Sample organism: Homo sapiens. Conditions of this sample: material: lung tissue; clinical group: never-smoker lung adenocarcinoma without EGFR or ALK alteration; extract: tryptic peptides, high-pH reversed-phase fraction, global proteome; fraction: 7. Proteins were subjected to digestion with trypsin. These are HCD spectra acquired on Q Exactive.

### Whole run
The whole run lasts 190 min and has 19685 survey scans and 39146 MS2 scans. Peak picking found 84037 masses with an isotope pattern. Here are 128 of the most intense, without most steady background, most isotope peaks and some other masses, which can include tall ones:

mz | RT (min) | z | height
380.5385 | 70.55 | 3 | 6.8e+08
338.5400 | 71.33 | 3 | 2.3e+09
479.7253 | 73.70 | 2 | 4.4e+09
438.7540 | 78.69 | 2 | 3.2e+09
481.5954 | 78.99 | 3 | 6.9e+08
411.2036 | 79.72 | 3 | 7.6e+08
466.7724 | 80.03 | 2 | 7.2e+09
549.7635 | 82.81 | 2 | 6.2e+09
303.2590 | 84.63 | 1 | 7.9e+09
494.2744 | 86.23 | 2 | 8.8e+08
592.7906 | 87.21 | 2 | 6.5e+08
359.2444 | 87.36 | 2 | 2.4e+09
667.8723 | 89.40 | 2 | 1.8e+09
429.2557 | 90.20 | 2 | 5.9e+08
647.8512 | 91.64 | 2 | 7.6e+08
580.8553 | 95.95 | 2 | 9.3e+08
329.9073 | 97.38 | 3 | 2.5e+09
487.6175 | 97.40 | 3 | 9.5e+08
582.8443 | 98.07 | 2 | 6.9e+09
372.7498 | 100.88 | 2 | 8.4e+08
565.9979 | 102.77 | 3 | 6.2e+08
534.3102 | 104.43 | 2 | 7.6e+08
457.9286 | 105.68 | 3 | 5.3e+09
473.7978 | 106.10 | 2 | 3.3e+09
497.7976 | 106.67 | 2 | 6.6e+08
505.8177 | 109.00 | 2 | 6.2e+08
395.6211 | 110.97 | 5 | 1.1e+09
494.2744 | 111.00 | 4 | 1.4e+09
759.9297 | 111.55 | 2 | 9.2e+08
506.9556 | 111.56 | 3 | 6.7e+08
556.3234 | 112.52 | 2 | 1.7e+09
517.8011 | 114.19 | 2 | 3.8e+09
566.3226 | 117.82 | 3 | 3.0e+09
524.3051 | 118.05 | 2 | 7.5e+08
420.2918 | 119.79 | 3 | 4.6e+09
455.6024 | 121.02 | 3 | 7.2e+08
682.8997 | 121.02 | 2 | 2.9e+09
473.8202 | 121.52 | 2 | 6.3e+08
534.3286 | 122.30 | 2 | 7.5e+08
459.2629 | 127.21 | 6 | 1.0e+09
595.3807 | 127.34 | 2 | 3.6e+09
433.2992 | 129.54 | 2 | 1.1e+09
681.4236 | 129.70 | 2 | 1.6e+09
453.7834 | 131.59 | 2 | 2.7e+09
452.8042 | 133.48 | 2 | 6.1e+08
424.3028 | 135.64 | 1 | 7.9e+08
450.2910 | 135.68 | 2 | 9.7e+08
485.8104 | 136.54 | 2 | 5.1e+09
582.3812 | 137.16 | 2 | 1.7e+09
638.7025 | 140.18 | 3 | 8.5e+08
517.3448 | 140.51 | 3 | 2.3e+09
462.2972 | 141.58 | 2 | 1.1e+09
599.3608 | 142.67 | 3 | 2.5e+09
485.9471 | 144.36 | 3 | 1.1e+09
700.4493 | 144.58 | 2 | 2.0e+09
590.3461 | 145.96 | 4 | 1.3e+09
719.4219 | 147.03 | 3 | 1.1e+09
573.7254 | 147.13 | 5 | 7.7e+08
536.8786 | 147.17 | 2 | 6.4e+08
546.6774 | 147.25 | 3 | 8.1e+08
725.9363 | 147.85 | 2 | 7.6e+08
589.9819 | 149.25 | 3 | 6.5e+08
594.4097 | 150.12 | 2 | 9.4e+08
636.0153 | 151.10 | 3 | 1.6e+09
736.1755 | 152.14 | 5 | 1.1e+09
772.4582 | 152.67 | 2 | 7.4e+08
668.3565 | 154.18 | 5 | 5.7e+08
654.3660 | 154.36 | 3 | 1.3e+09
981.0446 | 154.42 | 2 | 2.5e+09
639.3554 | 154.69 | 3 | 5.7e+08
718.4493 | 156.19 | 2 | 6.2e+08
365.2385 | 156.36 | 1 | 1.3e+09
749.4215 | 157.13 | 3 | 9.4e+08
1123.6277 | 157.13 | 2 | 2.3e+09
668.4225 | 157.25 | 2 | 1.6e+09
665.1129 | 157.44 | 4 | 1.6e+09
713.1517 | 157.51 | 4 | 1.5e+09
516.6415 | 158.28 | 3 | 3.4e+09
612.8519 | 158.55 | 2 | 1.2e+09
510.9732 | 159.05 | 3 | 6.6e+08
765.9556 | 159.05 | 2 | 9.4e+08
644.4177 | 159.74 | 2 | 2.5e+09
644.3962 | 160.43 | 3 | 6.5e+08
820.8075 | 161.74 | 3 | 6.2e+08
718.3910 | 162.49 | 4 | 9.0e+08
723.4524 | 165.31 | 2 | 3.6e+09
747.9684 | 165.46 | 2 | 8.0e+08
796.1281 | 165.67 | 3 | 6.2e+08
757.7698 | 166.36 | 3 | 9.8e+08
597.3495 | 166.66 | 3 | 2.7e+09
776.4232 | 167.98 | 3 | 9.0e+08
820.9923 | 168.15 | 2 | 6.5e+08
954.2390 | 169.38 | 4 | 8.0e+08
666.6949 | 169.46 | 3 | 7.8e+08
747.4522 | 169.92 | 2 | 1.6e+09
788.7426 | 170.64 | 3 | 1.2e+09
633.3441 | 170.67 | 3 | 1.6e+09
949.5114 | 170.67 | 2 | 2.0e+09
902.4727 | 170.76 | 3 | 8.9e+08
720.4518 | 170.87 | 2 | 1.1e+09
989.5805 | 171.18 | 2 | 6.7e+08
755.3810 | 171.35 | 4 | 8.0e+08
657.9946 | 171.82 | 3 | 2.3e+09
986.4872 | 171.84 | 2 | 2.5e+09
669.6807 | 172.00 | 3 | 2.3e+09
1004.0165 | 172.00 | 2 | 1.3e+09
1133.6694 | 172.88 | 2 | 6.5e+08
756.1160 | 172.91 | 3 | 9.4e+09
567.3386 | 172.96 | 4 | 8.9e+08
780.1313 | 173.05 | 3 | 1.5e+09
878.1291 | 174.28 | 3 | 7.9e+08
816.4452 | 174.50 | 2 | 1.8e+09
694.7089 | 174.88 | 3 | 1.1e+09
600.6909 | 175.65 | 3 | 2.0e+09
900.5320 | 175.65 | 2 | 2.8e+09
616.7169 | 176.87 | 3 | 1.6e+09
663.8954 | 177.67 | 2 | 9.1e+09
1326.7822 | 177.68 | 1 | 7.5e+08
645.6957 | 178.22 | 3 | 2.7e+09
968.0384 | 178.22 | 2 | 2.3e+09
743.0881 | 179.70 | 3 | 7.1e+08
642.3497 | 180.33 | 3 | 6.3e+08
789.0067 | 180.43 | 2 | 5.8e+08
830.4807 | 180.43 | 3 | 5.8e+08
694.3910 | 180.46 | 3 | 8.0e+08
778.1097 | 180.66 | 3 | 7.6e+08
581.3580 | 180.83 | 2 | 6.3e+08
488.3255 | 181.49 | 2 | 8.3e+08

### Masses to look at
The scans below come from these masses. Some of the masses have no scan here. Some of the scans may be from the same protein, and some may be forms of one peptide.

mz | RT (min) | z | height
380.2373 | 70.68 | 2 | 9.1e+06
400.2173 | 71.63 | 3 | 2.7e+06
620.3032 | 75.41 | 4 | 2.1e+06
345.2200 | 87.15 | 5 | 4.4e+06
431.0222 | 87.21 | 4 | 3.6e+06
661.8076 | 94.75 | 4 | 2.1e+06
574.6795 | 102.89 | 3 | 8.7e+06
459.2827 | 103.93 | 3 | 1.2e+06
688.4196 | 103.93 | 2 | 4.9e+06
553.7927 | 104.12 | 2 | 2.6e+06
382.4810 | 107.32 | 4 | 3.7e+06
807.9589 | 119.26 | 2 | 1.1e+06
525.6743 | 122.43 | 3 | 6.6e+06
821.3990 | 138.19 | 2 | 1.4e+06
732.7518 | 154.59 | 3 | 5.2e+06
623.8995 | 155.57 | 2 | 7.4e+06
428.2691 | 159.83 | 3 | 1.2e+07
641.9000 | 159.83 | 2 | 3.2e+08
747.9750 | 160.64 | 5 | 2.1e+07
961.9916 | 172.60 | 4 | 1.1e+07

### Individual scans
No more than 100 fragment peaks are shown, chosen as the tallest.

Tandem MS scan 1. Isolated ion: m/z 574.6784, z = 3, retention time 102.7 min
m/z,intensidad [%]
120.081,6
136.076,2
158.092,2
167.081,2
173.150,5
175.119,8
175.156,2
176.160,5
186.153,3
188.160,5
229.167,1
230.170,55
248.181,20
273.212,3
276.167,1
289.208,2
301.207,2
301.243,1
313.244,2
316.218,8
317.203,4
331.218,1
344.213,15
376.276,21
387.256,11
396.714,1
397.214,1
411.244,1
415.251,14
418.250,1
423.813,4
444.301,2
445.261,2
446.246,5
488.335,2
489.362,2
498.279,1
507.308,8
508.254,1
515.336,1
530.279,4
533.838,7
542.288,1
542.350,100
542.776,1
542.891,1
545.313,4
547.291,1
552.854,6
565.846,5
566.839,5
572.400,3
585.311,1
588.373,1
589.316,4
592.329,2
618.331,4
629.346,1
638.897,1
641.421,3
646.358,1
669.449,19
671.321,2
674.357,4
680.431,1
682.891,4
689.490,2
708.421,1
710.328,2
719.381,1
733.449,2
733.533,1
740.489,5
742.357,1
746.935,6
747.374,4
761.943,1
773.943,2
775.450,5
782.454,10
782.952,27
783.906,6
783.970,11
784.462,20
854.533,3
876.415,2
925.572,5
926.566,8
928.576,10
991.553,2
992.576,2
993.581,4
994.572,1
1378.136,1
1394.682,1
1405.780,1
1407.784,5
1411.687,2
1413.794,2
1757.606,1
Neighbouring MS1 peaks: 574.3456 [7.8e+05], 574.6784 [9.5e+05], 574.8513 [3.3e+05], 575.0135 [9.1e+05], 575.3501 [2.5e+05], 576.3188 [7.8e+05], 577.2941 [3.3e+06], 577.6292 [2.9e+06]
What each peak is: 376.276 (y1 +K(tmt)), 733.533 (y2 +K(tmt)), 423.813 (y3²⁺ +L), 488.335 (y4²⁺ +E), 552.854 (y5²⁺ +E), 588.373 (y6²⁺ +A), 638.897 (y7²⁺ +T), 317.203 (b1 +(tmt)-S), 446.246 (b2 +E), 547.291 (b3 +T), 618.331 (b4 +A), 747.374 (b5 +E), 876.415 (b6 +E), 289.208 (a1), 418.250 (a2), 719.381 (a5), 230.170 (intact tag)
Match: (tmt)-SETAEELK(tmt)K(tmt)
Reliability: 90%
Could also be: nothing close
Source protein: Apolipoprotein L1 (APOL1, O14791)

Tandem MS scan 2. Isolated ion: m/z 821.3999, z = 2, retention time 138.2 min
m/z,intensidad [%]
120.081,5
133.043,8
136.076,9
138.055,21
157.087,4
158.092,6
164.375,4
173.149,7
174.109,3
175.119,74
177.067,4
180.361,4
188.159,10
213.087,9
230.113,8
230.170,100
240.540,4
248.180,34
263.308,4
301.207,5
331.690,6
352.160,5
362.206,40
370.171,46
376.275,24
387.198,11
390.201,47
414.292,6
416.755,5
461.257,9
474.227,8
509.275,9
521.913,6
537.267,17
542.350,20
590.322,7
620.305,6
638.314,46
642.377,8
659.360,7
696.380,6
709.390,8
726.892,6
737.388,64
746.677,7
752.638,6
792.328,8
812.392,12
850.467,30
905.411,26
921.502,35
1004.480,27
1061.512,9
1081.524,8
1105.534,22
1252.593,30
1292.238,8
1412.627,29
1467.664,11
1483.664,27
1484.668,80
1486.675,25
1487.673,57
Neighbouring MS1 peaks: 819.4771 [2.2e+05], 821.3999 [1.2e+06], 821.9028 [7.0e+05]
What each peak is: 175.119 (y1 +R), 387.198 (y3 +PD), 474.227 (y4 +S), 792.328 (y7 +AC(cam)S), 905.411 (y8 +L), 1004.480 (y9 +V), 1105.534 (y10 +T), 1252.593 (y11 +F), 390.201 (b1 +(tmt)-C(cam)), 537.267 (b2 +F), 638.314 (b3 +T), 737.388 (b4 +V), 850.467 (b5 +L), 921.502 (b6 +A), 1081.524 (b7 +C(cam)), 1467.664 (b11), 158.092 (y1-NH3), 370.171 (y3-NH3), 620.305 (b3-H2O), 362.206 (a1), 509.275 (a2), 709.390 (a4), 812.392 (precursor-H2O²⁺), 213.087 (PD internal), 120.081 (immonium F), 133.043 (immonium C(cam)), 230.170 (intact tag)
Match: (tmt)-C(cam)FTVLAC(cam)SSPDR
Reliability: 99%
Could also be: nothing close
Source protein: Maestro heat-like repeat-containing protein family member 1 (MROH1, Q8NDA8)

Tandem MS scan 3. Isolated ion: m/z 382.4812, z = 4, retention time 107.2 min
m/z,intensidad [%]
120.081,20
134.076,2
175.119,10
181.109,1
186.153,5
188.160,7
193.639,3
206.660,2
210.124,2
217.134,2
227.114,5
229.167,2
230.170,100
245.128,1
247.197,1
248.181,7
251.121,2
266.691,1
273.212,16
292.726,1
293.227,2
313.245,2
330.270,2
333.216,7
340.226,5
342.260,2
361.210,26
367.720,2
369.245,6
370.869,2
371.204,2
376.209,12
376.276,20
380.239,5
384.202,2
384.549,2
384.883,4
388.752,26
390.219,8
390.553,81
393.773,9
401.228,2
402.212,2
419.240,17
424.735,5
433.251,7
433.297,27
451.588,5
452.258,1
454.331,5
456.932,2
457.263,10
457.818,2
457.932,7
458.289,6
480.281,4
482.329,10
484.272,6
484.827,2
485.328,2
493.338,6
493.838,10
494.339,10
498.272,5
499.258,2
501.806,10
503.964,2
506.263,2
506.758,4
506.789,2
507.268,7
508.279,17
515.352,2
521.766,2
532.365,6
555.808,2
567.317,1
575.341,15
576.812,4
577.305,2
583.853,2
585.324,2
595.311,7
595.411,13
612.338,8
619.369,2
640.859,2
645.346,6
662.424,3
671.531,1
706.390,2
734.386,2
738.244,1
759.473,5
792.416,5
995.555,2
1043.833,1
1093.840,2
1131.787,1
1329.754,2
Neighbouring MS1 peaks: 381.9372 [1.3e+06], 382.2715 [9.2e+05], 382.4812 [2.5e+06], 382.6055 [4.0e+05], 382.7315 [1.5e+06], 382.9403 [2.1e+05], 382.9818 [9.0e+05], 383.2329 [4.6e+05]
What each peak is: 376.276 (y1 +K(tmt)), 266.691 (y2²⁺ +R), 340.226 (y3²⁺ +F), 388.752 (y4²⁺ +P), 583.853 (y7²⁺ +FSR), 361.210 (b1 +(tmt)-M), 508.279 (b2 +F), 595.311 (b3 +S), 376.209 (b4²⁺ +R), 424.735 (b5²⁺ +P), 498.272 (b6²⁺ +F), 384.549 (b7³⁺ +R), 515.352 (y2-NH3), 662.424 (y3-NH3), 759.473 (y4-NH3), 380.239 (y4-NH3²⁺), 458.289 (y5-NH3²⁺), 501.806 (y6-NH3²⁺), 575.341 (y7-NH3²⁺), 577.305 (b3-H2O), 734.386 (b4-NH3), 333.216 (a1), 480.281 (a2), 567.317 (a3), 401.228 (RPF internal), 120.081 (immonium F), 230.170 (intact tag)
Match: (tmt)-MFSRPFRK(tmt)
Reliability: 99%
Could also be: nothing close
Source protein: Large ribosomal subunit protein eL21 (RPL21, P46778)

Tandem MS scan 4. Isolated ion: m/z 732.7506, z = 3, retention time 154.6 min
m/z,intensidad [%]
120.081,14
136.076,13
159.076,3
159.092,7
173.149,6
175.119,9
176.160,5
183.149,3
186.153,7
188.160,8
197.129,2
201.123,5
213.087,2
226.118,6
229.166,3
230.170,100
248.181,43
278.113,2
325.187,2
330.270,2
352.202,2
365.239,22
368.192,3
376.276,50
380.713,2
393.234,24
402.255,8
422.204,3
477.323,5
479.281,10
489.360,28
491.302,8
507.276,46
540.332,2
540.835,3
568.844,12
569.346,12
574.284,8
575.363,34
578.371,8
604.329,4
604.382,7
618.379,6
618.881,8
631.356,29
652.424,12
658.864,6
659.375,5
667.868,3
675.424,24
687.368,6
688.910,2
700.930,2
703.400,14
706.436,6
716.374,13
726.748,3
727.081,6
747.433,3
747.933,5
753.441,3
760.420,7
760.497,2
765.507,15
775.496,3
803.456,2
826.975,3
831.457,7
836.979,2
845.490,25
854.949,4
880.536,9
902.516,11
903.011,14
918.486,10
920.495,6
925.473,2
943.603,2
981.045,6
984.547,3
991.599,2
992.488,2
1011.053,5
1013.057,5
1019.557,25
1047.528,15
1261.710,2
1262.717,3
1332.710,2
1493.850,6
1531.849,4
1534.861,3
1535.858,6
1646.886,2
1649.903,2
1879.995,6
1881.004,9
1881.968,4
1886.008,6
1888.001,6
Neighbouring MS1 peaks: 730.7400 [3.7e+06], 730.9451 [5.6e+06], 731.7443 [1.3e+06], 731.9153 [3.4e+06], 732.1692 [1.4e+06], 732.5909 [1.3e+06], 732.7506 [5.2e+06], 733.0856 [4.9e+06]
What each peak is: 376.276 (y1 +K(tmt)), 489.360 (y2 +L), 652.424 (y3 +Y), 765.507 (y4 +L), 880.536 (y5 +D), 575.363 (y7²⁺ +LR), 1493.850 (y11), 747.433 (y11²⁺), 845.490 (y13²⁺ +PV), 902.516 (y14²⁺ +N), 393.234 (b1 +(tmt)-Y), 507.276 (b2 +N), 604.329 (b3 +P), 703.400 (b4 +V), 760.420 (b5 +G), 831.457 (b6 +A), 918.486 (b7 +S), 1047.528 (b8 +E), 658.864 (b10²⁺ +LR), 716.374 (b11²⁺ +D), 836.979 (y13-NH3²⁺), 365.239 (a1), 479.281 (a2), 803.456 (a6), 726.748 (precursor-H2O³⁺), 727.081 (precursor-NH3³⁺), 159.076 (AS internal), 197.129 (PV internal), 325.187 (PVGA internal), 368.192 (NPVG internal), 136.076 (immonium Y), 230.170 (intact tag), 903.011 (y14²⁺ isotope)
Match: (tmt)-YNPVGASELRDLYLK(tmt)
Reliability: 99%
Could also be: nothing close
Source protein: AMP deaminase 3 (AMPD3, Q01432) (or a close relative)

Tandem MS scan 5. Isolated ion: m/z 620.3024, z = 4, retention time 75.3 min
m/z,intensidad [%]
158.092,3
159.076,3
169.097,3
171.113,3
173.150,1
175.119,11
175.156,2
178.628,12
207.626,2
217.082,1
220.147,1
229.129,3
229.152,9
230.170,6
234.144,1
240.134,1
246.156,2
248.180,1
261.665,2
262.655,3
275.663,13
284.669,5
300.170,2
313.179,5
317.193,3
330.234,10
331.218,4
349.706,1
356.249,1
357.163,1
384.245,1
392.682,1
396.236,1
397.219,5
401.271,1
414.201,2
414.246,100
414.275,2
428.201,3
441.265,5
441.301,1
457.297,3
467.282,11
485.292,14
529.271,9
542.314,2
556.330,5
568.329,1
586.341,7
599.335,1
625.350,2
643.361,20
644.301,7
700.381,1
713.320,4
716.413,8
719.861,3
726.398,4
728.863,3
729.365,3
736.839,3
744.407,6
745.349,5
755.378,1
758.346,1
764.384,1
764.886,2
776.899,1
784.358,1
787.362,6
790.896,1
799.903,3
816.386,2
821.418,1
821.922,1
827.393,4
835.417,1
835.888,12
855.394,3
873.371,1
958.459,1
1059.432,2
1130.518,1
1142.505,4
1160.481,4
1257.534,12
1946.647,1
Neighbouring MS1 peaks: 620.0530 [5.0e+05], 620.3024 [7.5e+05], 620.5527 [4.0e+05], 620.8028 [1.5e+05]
What each peak is: 175.119 (y1 +R), 246.156 (y2 +A), 317.193 (y3 +A), 414.246 (y4 +P), 207.626 (y4²⁺), 529.271 (y5 +D), 644.301 (y6 +D), 745.349 (y7 +T), 816.386 (y8 +A), 958.459 (y10 +AA), 1130.518 (y12 +GD), 736.839 (y15²⁺ +ADR), 787.362 (y16²⁺ +T), 835.888 (y17²⁺ +P), 158.092 (y1-NH3), 229.129 (y2-NH3), 300.170 (y3-NH3), 396.236 (y4-H2O), 397.219 (y4-NH3), 384.245 (b2-CH4SO), 485.292 (b3-CH4SO), 586.341 (b4-CH4SO), 643.361 (b5-CH4SO), 744.407 (b6-CH4SO), 159.076 (TG internal), 169.097 (PA internal), 217.082 (TD internal), 240.134 (PAA internal), 230.170 (intact tag)
Match: (tmt)-M(ox)ATTGTPTADRGDAAATDDPAAR
Reliability: 90%
Could also be: nothing close
Source protein: Dipeptidyl peptidase 9 (DPP9, Q86TI2)

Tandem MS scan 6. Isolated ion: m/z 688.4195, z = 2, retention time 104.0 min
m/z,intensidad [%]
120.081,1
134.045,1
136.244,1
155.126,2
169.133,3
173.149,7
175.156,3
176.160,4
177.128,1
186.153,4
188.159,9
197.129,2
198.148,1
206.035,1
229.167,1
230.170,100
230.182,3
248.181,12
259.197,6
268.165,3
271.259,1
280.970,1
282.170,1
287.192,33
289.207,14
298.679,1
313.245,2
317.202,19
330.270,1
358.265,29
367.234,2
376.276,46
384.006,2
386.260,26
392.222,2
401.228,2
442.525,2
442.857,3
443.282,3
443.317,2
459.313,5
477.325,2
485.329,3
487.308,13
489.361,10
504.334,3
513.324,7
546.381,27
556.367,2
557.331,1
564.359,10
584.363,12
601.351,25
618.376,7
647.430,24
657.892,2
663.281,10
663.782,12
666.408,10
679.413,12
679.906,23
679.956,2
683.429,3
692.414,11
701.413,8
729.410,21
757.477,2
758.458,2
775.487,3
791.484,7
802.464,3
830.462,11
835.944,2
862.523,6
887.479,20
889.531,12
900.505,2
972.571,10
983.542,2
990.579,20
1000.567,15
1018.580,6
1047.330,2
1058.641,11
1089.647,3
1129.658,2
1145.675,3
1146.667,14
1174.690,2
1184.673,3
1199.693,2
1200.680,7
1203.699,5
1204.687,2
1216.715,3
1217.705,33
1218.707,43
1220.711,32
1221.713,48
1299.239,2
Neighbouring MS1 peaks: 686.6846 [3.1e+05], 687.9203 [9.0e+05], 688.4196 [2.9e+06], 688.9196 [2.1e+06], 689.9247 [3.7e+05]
What each peak is: 376.276 (y1 +K(tmt)), 489.361 (y2 +L), 546.381 (y3 +G), 647.430 (y4 +T), 775.487 (y5 +Q), 889.531 (y6 +N), 990.579 (y7 +T), 1089.647 (y8 +V), 287.192 (b1 +(tmt)-G), 386.260 (b2 +V), 487.308 (b3 +T), 601.351 (b4 +N), 729.410 (b5 +Q), 830.462 (b6 +T), 887.479 (b7 +G), 1000.567 (b8 +L), 757.477 (y5-H2O), 758.458 (y5-NH3), 972.571 (y7-H2O), 983.542 (b8-NH3), 259.197 (a1), 358.265 (a2), 459.313 (a3), 701.413 (a5), 802.464 (a6), 679.413 (precursor-H2O²⁺), 679.906 (precursor-NH3²⁺), 230.170 (intact tag)
Match: (tmt)-GVTNQTGLK(tmt)
Reliability: 99%
Could also be: nothing close
Source protein: Probable U3 small nucleolar RNA-associated protein 11 (UTP11, Q9Y3A2)

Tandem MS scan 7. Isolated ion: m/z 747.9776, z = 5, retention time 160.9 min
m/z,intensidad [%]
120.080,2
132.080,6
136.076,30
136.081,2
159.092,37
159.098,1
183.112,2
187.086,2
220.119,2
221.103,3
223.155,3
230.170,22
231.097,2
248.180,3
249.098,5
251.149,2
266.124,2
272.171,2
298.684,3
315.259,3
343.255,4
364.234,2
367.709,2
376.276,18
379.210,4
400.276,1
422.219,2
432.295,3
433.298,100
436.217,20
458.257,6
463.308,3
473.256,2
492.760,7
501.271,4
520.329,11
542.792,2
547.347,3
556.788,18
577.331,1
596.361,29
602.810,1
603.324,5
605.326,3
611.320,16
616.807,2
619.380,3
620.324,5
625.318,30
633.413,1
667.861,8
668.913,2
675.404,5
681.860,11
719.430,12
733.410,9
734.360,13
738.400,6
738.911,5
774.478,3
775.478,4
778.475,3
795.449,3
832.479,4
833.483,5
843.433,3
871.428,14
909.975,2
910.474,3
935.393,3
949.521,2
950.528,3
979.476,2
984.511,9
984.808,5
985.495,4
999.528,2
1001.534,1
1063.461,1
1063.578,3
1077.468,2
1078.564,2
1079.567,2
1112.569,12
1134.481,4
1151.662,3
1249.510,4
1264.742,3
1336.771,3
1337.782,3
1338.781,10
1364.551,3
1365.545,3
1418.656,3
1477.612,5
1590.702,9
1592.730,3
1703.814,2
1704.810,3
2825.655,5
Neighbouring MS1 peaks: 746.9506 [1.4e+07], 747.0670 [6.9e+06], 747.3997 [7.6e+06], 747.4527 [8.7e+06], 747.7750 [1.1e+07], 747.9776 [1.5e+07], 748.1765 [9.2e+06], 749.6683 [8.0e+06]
What each peak is: 376.276 (y1 +K(tmt)), 433.298 (y2 +G), 596.361 (y3 +Y), 298.684 (y3²⁺), 458.257 (b2 +(tmt)-NN), 605.326 (b3 +F), 871.428 (b5 +EH), 436.217 (b5²⁺), 984.511 (b6 +I), 492.760 (b6²⁺), 1112.569 (b7 +Q), 556.788 (b7²⁺), 625.318 (b8²⁺ +H), 681.860 (b9²⁺ +I), 738.400 (b10²⁺ +I), 909.975 (b13²⁺ +IDD), 984.808 (b23³⁺), 616.807 (b8-NH3²⁺), 577.331 (a3), 843.433 (a5), 223.155 (HI-CO internal), 231.097 (TE internal), 251.149 (HI internal), 266.124 (QH internal), 364.234 (HII internal), 379.210 (HIQ internal), 120.080 (immonium F), 136.076 (immonium Y), 159.092 (immonium W), 230.170 (intact tag), 910.474 (b13²⁺ isotope)
Match: (tmt)-NNFEHIQHIIIDDAQNFRTEDGDWYGK(tmt) picked at isotope +2
Reliability: 95%
Could also be: nothing close
Source protein: Schlafen family member 5 (SLFN5, Q08AF3)

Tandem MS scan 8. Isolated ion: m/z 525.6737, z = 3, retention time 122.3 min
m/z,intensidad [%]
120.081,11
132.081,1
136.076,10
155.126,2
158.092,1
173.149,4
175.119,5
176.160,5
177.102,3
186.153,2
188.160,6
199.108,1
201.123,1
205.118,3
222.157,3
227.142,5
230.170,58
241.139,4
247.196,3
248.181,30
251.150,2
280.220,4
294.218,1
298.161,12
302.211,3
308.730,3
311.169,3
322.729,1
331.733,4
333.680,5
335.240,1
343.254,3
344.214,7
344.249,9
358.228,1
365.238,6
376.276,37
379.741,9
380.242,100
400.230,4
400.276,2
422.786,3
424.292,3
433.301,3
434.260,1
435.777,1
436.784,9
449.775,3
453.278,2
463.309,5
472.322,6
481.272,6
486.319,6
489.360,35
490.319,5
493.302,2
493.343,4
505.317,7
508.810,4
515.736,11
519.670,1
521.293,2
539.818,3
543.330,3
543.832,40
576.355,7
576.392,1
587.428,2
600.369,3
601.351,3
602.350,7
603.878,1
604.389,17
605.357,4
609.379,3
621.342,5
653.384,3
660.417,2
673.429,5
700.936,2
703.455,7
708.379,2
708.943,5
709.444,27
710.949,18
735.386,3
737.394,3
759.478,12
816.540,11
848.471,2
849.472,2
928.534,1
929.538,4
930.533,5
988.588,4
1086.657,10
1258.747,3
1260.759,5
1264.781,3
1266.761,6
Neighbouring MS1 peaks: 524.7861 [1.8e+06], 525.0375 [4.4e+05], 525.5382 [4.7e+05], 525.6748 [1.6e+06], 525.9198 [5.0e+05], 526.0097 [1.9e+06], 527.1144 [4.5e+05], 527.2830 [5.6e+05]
What each peak is: 376.276 (y1 +K(tmt)), 489.360 (y2 +I), 604.389 (y3 +D), 703.455 (y4 +V), 816.540 (y5 +I), 988.588 (y7 +GD), 587.428 (b1 +(tmt)-K(tmt)), 294.218 (b1²⁺), 322.729 (b2²⁺ +G), 759.478 (b3 +D), 380.242 (b3²⁺), 436.784 (b4²⁺ +I), 486.319 (b5²⁺ +V), 1086.657 (b6 +D), 543.832 (b6²⁺), 600.369 (b7²⁺ +I), 519.670 (precursor-H2O³⁺), 230.170 (intact tag)
Match: (tmt)-K(tmt)GDIVDIK(tmt)
Reliability: 99%
Could also be: nothing close
Source protein: Large ribosomal subunit protein eL21 (RPL21, P46778)

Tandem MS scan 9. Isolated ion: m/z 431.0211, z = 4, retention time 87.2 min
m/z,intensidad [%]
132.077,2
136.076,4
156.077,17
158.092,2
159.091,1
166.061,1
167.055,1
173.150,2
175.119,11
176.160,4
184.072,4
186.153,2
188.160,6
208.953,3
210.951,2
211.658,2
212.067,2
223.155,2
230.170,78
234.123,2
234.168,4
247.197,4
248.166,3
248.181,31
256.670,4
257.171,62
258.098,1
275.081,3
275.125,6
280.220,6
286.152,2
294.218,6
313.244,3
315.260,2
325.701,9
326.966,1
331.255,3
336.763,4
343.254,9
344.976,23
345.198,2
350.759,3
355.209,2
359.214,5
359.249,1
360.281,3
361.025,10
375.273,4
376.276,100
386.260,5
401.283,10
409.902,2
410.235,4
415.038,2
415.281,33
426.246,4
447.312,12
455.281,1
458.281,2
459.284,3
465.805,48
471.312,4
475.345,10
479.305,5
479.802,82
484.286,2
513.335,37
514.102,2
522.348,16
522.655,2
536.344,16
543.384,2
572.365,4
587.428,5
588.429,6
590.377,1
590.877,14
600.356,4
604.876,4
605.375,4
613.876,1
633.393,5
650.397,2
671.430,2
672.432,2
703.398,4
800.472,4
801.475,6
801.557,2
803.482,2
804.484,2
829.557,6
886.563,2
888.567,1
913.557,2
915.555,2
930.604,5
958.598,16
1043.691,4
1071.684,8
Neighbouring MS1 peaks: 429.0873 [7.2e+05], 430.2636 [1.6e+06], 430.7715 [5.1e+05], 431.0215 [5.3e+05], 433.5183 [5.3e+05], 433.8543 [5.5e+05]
What each peak is: 376.276 (y1 +K(tmt)), 513.335 (y2 +H), 257.171 (y2²⁺), 650.397 (y3 +H), 325.701 (y3²⁺), 587.428 (b1 +(tmt)-K(tmt)), 294.218 (b1²⁺), 350.759 (b2²⁺ +L), 829.557 (b3 +E), 415.281 (b3²⁺), 958.598 (b4 +E), 479.802 (b4²⁺), 1071.684 (b5 +L), 536.344 (b5²⁺), 604.876 (b6²⁺ +H), 359.249 (y1-NH3), 801.557 (a3), 930.604 (a4), 1043.691 (a5), 275.125 (HH internal), 230.170 (intact tag), 605.375 (b6²⁺ isotope)
Match: (tmt)-K(tmt)LEELHHK(tmt)
Reliability: 99%
Could also be: nothing close
Source protein: Serine/threonine-protein kinase N2 (PKN2, Q16513)

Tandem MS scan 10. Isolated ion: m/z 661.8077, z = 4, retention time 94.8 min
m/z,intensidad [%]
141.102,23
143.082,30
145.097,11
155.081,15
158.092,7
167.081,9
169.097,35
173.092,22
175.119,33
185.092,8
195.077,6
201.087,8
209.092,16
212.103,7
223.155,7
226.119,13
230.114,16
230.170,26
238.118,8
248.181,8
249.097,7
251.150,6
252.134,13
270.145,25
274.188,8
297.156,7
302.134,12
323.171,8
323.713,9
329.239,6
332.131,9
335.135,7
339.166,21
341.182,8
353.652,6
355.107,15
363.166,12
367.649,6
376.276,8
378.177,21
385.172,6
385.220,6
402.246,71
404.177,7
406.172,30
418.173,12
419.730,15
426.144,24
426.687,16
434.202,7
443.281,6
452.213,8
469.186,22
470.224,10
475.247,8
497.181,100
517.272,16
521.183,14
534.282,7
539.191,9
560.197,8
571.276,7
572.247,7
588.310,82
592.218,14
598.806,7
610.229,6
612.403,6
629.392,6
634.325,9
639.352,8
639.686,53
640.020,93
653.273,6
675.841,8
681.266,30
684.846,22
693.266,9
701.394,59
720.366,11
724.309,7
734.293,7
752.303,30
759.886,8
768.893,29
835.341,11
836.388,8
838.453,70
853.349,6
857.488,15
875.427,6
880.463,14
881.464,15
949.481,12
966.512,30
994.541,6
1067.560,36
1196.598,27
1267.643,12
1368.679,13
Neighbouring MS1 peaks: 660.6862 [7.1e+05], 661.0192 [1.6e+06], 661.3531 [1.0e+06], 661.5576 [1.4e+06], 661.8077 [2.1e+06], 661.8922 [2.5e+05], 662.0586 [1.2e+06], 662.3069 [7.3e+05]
What each peak is: -
Match: no reliable match

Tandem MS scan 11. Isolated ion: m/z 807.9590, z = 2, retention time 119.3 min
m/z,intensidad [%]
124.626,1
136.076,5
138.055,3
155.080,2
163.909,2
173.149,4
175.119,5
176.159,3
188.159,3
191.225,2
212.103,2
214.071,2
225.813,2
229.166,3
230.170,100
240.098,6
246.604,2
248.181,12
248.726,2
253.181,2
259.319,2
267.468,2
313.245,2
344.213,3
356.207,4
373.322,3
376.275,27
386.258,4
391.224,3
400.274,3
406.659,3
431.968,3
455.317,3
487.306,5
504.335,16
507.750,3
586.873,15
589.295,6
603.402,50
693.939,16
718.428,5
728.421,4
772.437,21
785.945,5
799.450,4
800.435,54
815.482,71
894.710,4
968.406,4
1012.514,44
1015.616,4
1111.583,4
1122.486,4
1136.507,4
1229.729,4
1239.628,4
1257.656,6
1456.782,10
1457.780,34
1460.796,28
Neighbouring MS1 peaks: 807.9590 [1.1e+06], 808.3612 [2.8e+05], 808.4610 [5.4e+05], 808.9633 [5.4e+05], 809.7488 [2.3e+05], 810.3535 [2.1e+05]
What each peak is: -
Match: unknown

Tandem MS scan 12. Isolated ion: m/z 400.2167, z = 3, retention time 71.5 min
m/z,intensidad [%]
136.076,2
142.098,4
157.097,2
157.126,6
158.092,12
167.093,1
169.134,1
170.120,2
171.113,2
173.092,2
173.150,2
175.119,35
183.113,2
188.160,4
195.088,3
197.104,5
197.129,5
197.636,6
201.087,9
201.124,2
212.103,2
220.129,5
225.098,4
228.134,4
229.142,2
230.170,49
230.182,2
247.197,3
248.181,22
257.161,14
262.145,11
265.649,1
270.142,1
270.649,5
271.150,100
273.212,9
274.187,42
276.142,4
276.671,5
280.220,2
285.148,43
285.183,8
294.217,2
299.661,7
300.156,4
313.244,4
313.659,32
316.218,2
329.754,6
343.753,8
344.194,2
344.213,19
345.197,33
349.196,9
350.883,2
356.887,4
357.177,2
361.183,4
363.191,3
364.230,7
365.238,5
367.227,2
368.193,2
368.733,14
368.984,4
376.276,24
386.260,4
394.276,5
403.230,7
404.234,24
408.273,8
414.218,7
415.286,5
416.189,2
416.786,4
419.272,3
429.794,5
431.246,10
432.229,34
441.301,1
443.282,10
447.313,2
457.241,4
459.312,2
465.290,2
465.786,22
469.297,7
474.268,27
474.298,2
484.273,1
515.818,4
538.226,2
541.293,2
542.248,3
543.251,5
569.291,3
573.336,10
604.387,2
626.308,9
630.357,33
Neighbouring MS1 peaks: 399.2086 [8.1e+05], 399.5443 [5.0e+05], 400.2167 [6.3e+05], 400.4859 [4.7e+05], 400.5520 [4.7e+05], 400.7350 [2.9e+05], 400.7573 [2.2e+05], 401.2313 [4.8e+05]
What each peak is: 175.119 (y1 +R), 274.187 (y2 +V), 403.230 (y3 +Q(deam)), 474.268 (y4 +A), 573.336 (y5 +V), 630.357 (y6 +G), 345.197 (b1 +(tmt)-D), 432.229 (b2 +S), 569.291 (b3 +H), 285.148 (b3²⁺), 626.308 (b4 +G), 313.659 (b4²⁺), 363.191 (b5²⁺ +V), 158.092 (y1-NH3), 257.161 (y2-NH3), 457.241 (y4-NH3), 414.218 (b2-H2O), 276.142 (b3-H2O²⁺), 404.234 (a2), 541.293 (a3), 157.097 (GV internal), 167.093 (HG-CO internal), 171.113 (VA internal), 173.092 (AQ(deam)-CO internal), 195.088 (HG internal), 197.104 (SH-CO internal), 201.087 (AQ(deam) internal), 225.098 (SH internal), 228.134 (GVA internal), 300.156 (VAQ(deam) internal), 357.177 (GVAQ(deam) internal), 230.170 (intact tag)
Match: (tmt)-DSHGVAQ(deam)VR
Reliability: 99%
Could also be: nothing close
Source protein: Small ribosomal subunit protein uS15 (RPS13, P62277)

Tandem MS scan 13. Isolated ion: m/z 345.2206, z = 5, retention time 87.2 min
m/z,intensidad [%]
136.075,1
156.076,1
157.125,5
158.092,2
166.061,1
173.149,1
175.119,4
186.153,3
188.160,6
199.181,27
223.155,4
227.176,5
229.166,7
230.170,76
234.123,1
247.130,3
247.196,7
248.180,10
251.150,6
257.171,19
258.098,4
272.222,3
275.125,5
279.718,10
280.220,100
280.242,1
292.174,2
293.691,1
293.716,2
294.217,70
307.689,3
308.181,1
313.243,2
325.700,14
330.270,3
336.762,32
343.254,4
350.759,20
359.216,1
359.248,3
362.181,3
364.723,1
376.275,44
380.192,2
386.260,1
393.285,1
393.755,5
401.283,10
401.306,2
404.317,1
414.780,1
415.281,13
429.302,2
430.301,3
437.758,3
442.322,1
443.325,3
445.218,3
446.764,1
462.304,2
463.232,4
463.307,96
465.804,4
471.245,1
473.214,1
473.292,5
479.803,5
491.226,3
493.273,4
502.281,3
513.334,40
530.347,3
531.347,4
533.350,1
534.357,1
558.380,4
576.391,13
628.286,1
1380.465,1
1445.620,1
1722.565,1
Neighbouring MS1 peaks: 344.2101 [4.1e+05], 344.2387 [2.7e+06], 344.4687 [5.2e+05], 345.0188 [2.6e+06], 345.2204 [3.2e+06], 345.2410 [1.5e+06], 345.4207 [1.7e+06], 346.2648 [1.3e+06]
What each peak is: 376.275 (y1 +K(tmt)), 513.334 (y2 +H), 257.171 (y2²⁺), 325.700 (y3²⁺ +H), 446.764 (y5²⁺ +EL), 294.217 (b1²⁺ +(tmt)-K(tmt)), 350.759 (b2²⁺ +L), 415.281 (b3²⁺ +E), 479.803 (b4²⁺ +E), 359.248 (y1-NH3), 437.758 (y5-H2O²⁺), 502.281 (y6-H2O²⁺), 362.181 (ELH-H2O internal), 380.192 (ELH internal), 230.170 (intact tag)
Match: (tmt)-K(tmt)LEELHHK(tmt) picked at isotope +1
Reliability: 99%
Could also be: nothing close
Source protein: Serine/threonine-protein kinase N2 (PKN2, Q16513)

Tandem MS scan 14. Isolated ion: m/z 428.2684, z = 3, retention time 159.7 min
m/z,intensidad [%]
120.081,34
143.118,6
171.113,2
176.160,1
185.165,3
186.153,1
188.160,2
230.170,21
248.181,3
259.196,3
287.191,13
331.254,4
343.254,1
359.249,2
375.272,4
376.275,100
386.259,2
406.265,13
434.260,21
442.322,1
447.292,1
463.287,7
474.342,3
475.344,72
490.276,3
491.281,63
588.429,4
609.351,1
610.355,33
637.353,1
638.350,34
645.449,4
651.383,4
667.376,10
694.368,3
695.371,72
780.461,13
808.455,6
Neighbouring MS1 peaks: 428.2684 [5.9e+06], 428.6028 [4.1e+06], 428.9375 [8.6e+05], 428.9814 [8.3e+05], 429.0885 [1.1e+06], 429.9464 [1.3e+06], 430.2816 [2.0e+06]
What each peak is: 376.275 (y1 +K(tmt)), 475.344 (y2 +V), 588.429 (y3 +L), 645.449 (y4 +G), 287.191 (b1 +(tmt)-G), 434.260 (b2 +F), 491.281 (b3 +G), 638.350 (b4 +F), 695.371 (b5 +G), 808.455 (b6 +L), 359.249 (y1-NH3), 259.196 (a1), 406.265 (a2), 463.287 (a3), 610.355 (a4), 667.376 (a5), 780.461 (a6), 143.118 (GL-CO internal), 171.113 (GL internal), 120.081 (immonium F), 230.170 (intact tag)
Match: (tmt)-GFGFGLVK(tmt)
Reliability: 99%
Could also be: nothing close
Source protein: Non-selective voltage-gated ion channel VDAC2 (VDAC2, P45880)

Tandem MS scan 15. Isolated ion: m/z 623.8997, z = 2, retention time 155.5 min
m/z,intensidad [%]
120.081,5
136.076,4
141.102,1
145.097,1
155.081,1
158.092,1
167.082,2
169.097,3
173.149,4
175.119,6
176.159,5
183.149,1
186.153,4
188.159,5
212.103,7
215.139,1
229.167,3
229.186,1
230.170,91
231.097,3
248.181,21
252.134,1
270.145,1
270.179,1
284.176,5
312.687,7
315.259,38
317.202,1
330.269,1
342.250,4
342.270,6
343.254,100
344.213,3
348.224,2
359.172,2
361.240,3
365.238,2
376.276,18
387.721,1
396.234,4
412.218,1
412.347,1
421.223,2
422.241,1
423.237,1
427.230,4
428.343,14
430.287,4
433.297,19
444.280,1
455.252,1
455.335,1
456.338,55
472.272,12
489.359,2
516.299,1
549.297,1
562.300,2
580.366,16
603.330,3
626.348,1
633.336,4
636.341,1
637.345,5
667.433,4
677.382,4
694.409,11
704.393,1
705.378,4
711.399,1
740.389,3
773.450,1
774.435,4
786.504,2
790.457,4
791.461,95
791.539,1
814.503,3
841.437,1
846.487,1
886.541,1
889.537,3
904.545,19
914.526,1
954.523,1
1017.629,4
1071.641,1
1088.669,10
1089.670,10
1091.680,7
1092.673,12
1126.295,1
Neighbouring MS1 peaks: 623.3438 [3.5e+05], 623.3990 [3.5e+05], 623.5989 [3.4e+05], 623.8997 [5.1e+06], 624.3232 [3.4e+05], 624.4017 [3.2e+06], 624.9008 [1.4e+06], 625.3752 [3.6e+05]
What each peak is: 376.276 (y1 +K(tmt)), 433.297 (y2 +G), 580.366 (y3 +F), 694.409 (y4 +N), 791.461 (y5 +P), 396.234 (y5²⁺), 904.545 (y6 +L), 343.254 (b1 +(tmt)-L), 456.338 (b2 +L), 667.433 (b4 +PN), 814.503 (b5 +F), 677.382 (y4-NH3), 774.435 (y5-NH3), 387.721 (y5-NH3²⁺), 315.259 (a1), 428.343 (a2), 786.504 (a5), 212.103 (PN internal), 359.172 (PNF internal), 120.081 (immonium F), 230.170 (intact tag)
Match: (tmt)-LLPNFGK(tmt)
Reliability: 99%
Could also be: nothing close
Source protein: AMP deaminase 3 (AMPD3, Q01432)

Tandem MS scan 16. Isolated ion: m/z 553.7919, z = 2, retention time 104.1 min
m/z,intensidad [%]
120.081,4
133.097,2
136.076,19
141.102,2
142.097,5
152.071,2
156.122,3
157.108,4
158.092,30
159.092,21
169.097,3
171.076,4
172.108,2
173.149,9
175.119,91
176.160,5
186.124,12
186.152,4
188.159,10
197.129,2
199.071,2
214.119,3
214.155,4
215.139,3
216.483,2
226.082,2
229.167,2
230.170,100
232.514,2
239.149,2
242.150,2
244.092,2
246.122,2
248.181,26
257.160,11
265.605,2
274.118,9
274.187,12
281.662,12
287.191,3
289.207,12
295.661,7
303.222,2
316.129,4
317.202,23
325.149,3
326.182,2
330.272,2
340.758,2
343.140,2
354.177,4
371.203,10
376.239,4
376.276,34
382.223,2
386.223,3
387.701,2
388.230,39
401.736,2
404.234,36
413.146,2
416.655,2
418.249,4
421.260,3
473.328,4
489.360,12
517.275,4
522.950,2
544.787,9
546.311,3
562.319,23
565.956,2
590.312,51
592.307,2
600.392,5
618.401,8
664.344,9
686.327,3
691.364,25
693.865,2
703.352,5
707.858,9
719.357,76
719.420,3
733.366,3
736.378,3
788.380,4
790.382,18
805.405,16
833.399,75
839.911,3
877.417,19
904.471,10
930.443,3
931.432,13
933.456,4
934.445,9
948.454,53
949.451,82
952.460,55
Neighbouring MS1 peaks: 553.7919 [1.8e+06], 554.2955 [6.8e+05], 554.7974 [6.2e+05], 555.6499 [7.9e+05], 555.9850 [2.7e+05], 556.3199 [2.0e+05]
What each peak is: 175.119 (y1 +R), 274.187 (y2 +V), 388.230 (y3 +N), 517.275 (y4 +E), 703.352 (y5 +W), 790.382 (y6 +S), 317.202 (b1 +(tmt)-S), 404.234 (b2 +S), 590.312 (b3 +W), 719.357 (b4 +E), 833.399 (b5 +N), 157.108 (y1-H2O), 158.092 (y1-NH3), 257.160 (y2-NH3), 371.203 (y3-NH3), 686.327 (y5-NH3), 386.223 (b2-H2O), 289.207 (a1), 376.239 (a2), 562.319 (a3), 691.364 (a4), 805.405 (a5), 544.787 (precursor-H2O²⁺), 186.124 (NV-CO internal), 214.119 (NV internal), 226.082 (EN-H2O internal), 244.092 (EN internal), 246.122 (SW-CO internal), 274.118 (SW internal), 316.129 (WE internal), 159.092 (immonium W), 230.170 (intact tag)
Match: (tmt)-SSWENVR
Reliability: 99%
Could also be: nothing close
Source protein: Maestro heat-like repeat-containing protein family member 1 (MROH1, Q8NDA8)

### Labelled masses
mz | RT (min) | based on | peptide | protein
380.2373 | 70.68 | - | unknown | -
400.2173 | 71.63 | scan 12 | (tmt)-DSHGVAQ(deam)VR | RPS13
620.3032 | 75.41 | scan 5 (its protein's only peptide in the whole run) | (tmt)-M(ox)ATTGTPTADRGDAAATDDPAAR | DPP9 (rests on one peptide)
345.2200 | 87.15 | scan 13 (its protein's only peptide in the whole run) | (tmt)-K(tmt)LEELHHK(tmt) picked at isotope +1 | PKN2 (rests on one peptide)
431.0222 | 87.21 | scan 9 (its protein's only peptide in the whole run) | (tmt)-K(tmt)LEELHHK(tmt) | PKN2 (rests on one peptide)
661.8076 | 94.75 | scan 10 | unknown | -
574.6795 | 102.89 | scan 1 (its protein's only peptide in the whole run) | (tmt)-SETAEELK(tmt)K(tmt) | APOL1 (rests on one peptide)
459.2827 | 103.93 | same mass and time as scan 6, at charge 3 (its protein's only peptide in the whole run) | (tmt)-GVTNQTGLK(tmt) | UTP11 (rests on one peptide)
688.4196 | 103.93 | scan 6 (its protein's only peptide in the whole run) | (tmt)-GVTNQTGLK(tmt) | UTP11 (rests on one peptide)
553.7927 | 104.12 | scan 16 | (tmt)-SSWENVR | MROH1
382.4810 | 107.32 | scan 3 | (tmt)-MFSRPFRK(tmt) | RPL21
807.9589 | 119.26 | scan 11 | unknown | -
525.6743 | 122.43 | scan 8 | (tmt)-K(tmt)GDIVDIK(tmt) | RPL21
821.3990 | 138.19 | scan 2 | (tmt)-C(cam)FTVLAC(cam)SSPDR | MROH1
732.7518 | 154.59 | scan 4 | (tmt)-YNPVGASELRDLYLK(tmt) | AMPD3 (or a close relative)
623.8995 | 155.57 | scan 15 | (tmt)-LLPNFGK(tmt) | AMPD3
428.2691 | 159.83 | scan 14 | (tmt)-GFGFGLVK(tmt) | VDAC2
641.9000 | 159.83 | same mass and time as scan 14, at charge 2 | (tmt)-GFGFGLVK(tmt) | VDAC2
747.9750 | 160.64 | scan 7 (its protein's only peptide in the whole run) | (tmt)-NNFEHIQHIIIDDAQNFRTEDGDWYGK(tmt) picked at isotope +2 | SLFN5 (rests on one peptide)
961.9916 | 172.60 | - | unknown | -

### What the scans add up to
- Scans 2 and 16: 2 peptides of Maestro heat-like repeat-containing protein family member 1 (MROH1, Q8NDA8). These scans cover residues 338-349 and 1578-1584 of its 1641 residues.
- Scans 3 and 8: 2 peptides of Large ribosomal subunit protein eL21 (RPL21, P46778). These scans cover residues 14-21 and 36-43 of its 160 residues.
- Scans 4 and 15: 2 peptides of AMP deaminase 3 (AMPD3, Q01432). These scans cover residues 393-407 and 485-491 of its 767 residues. 1 of the peptides could also come from a close relative.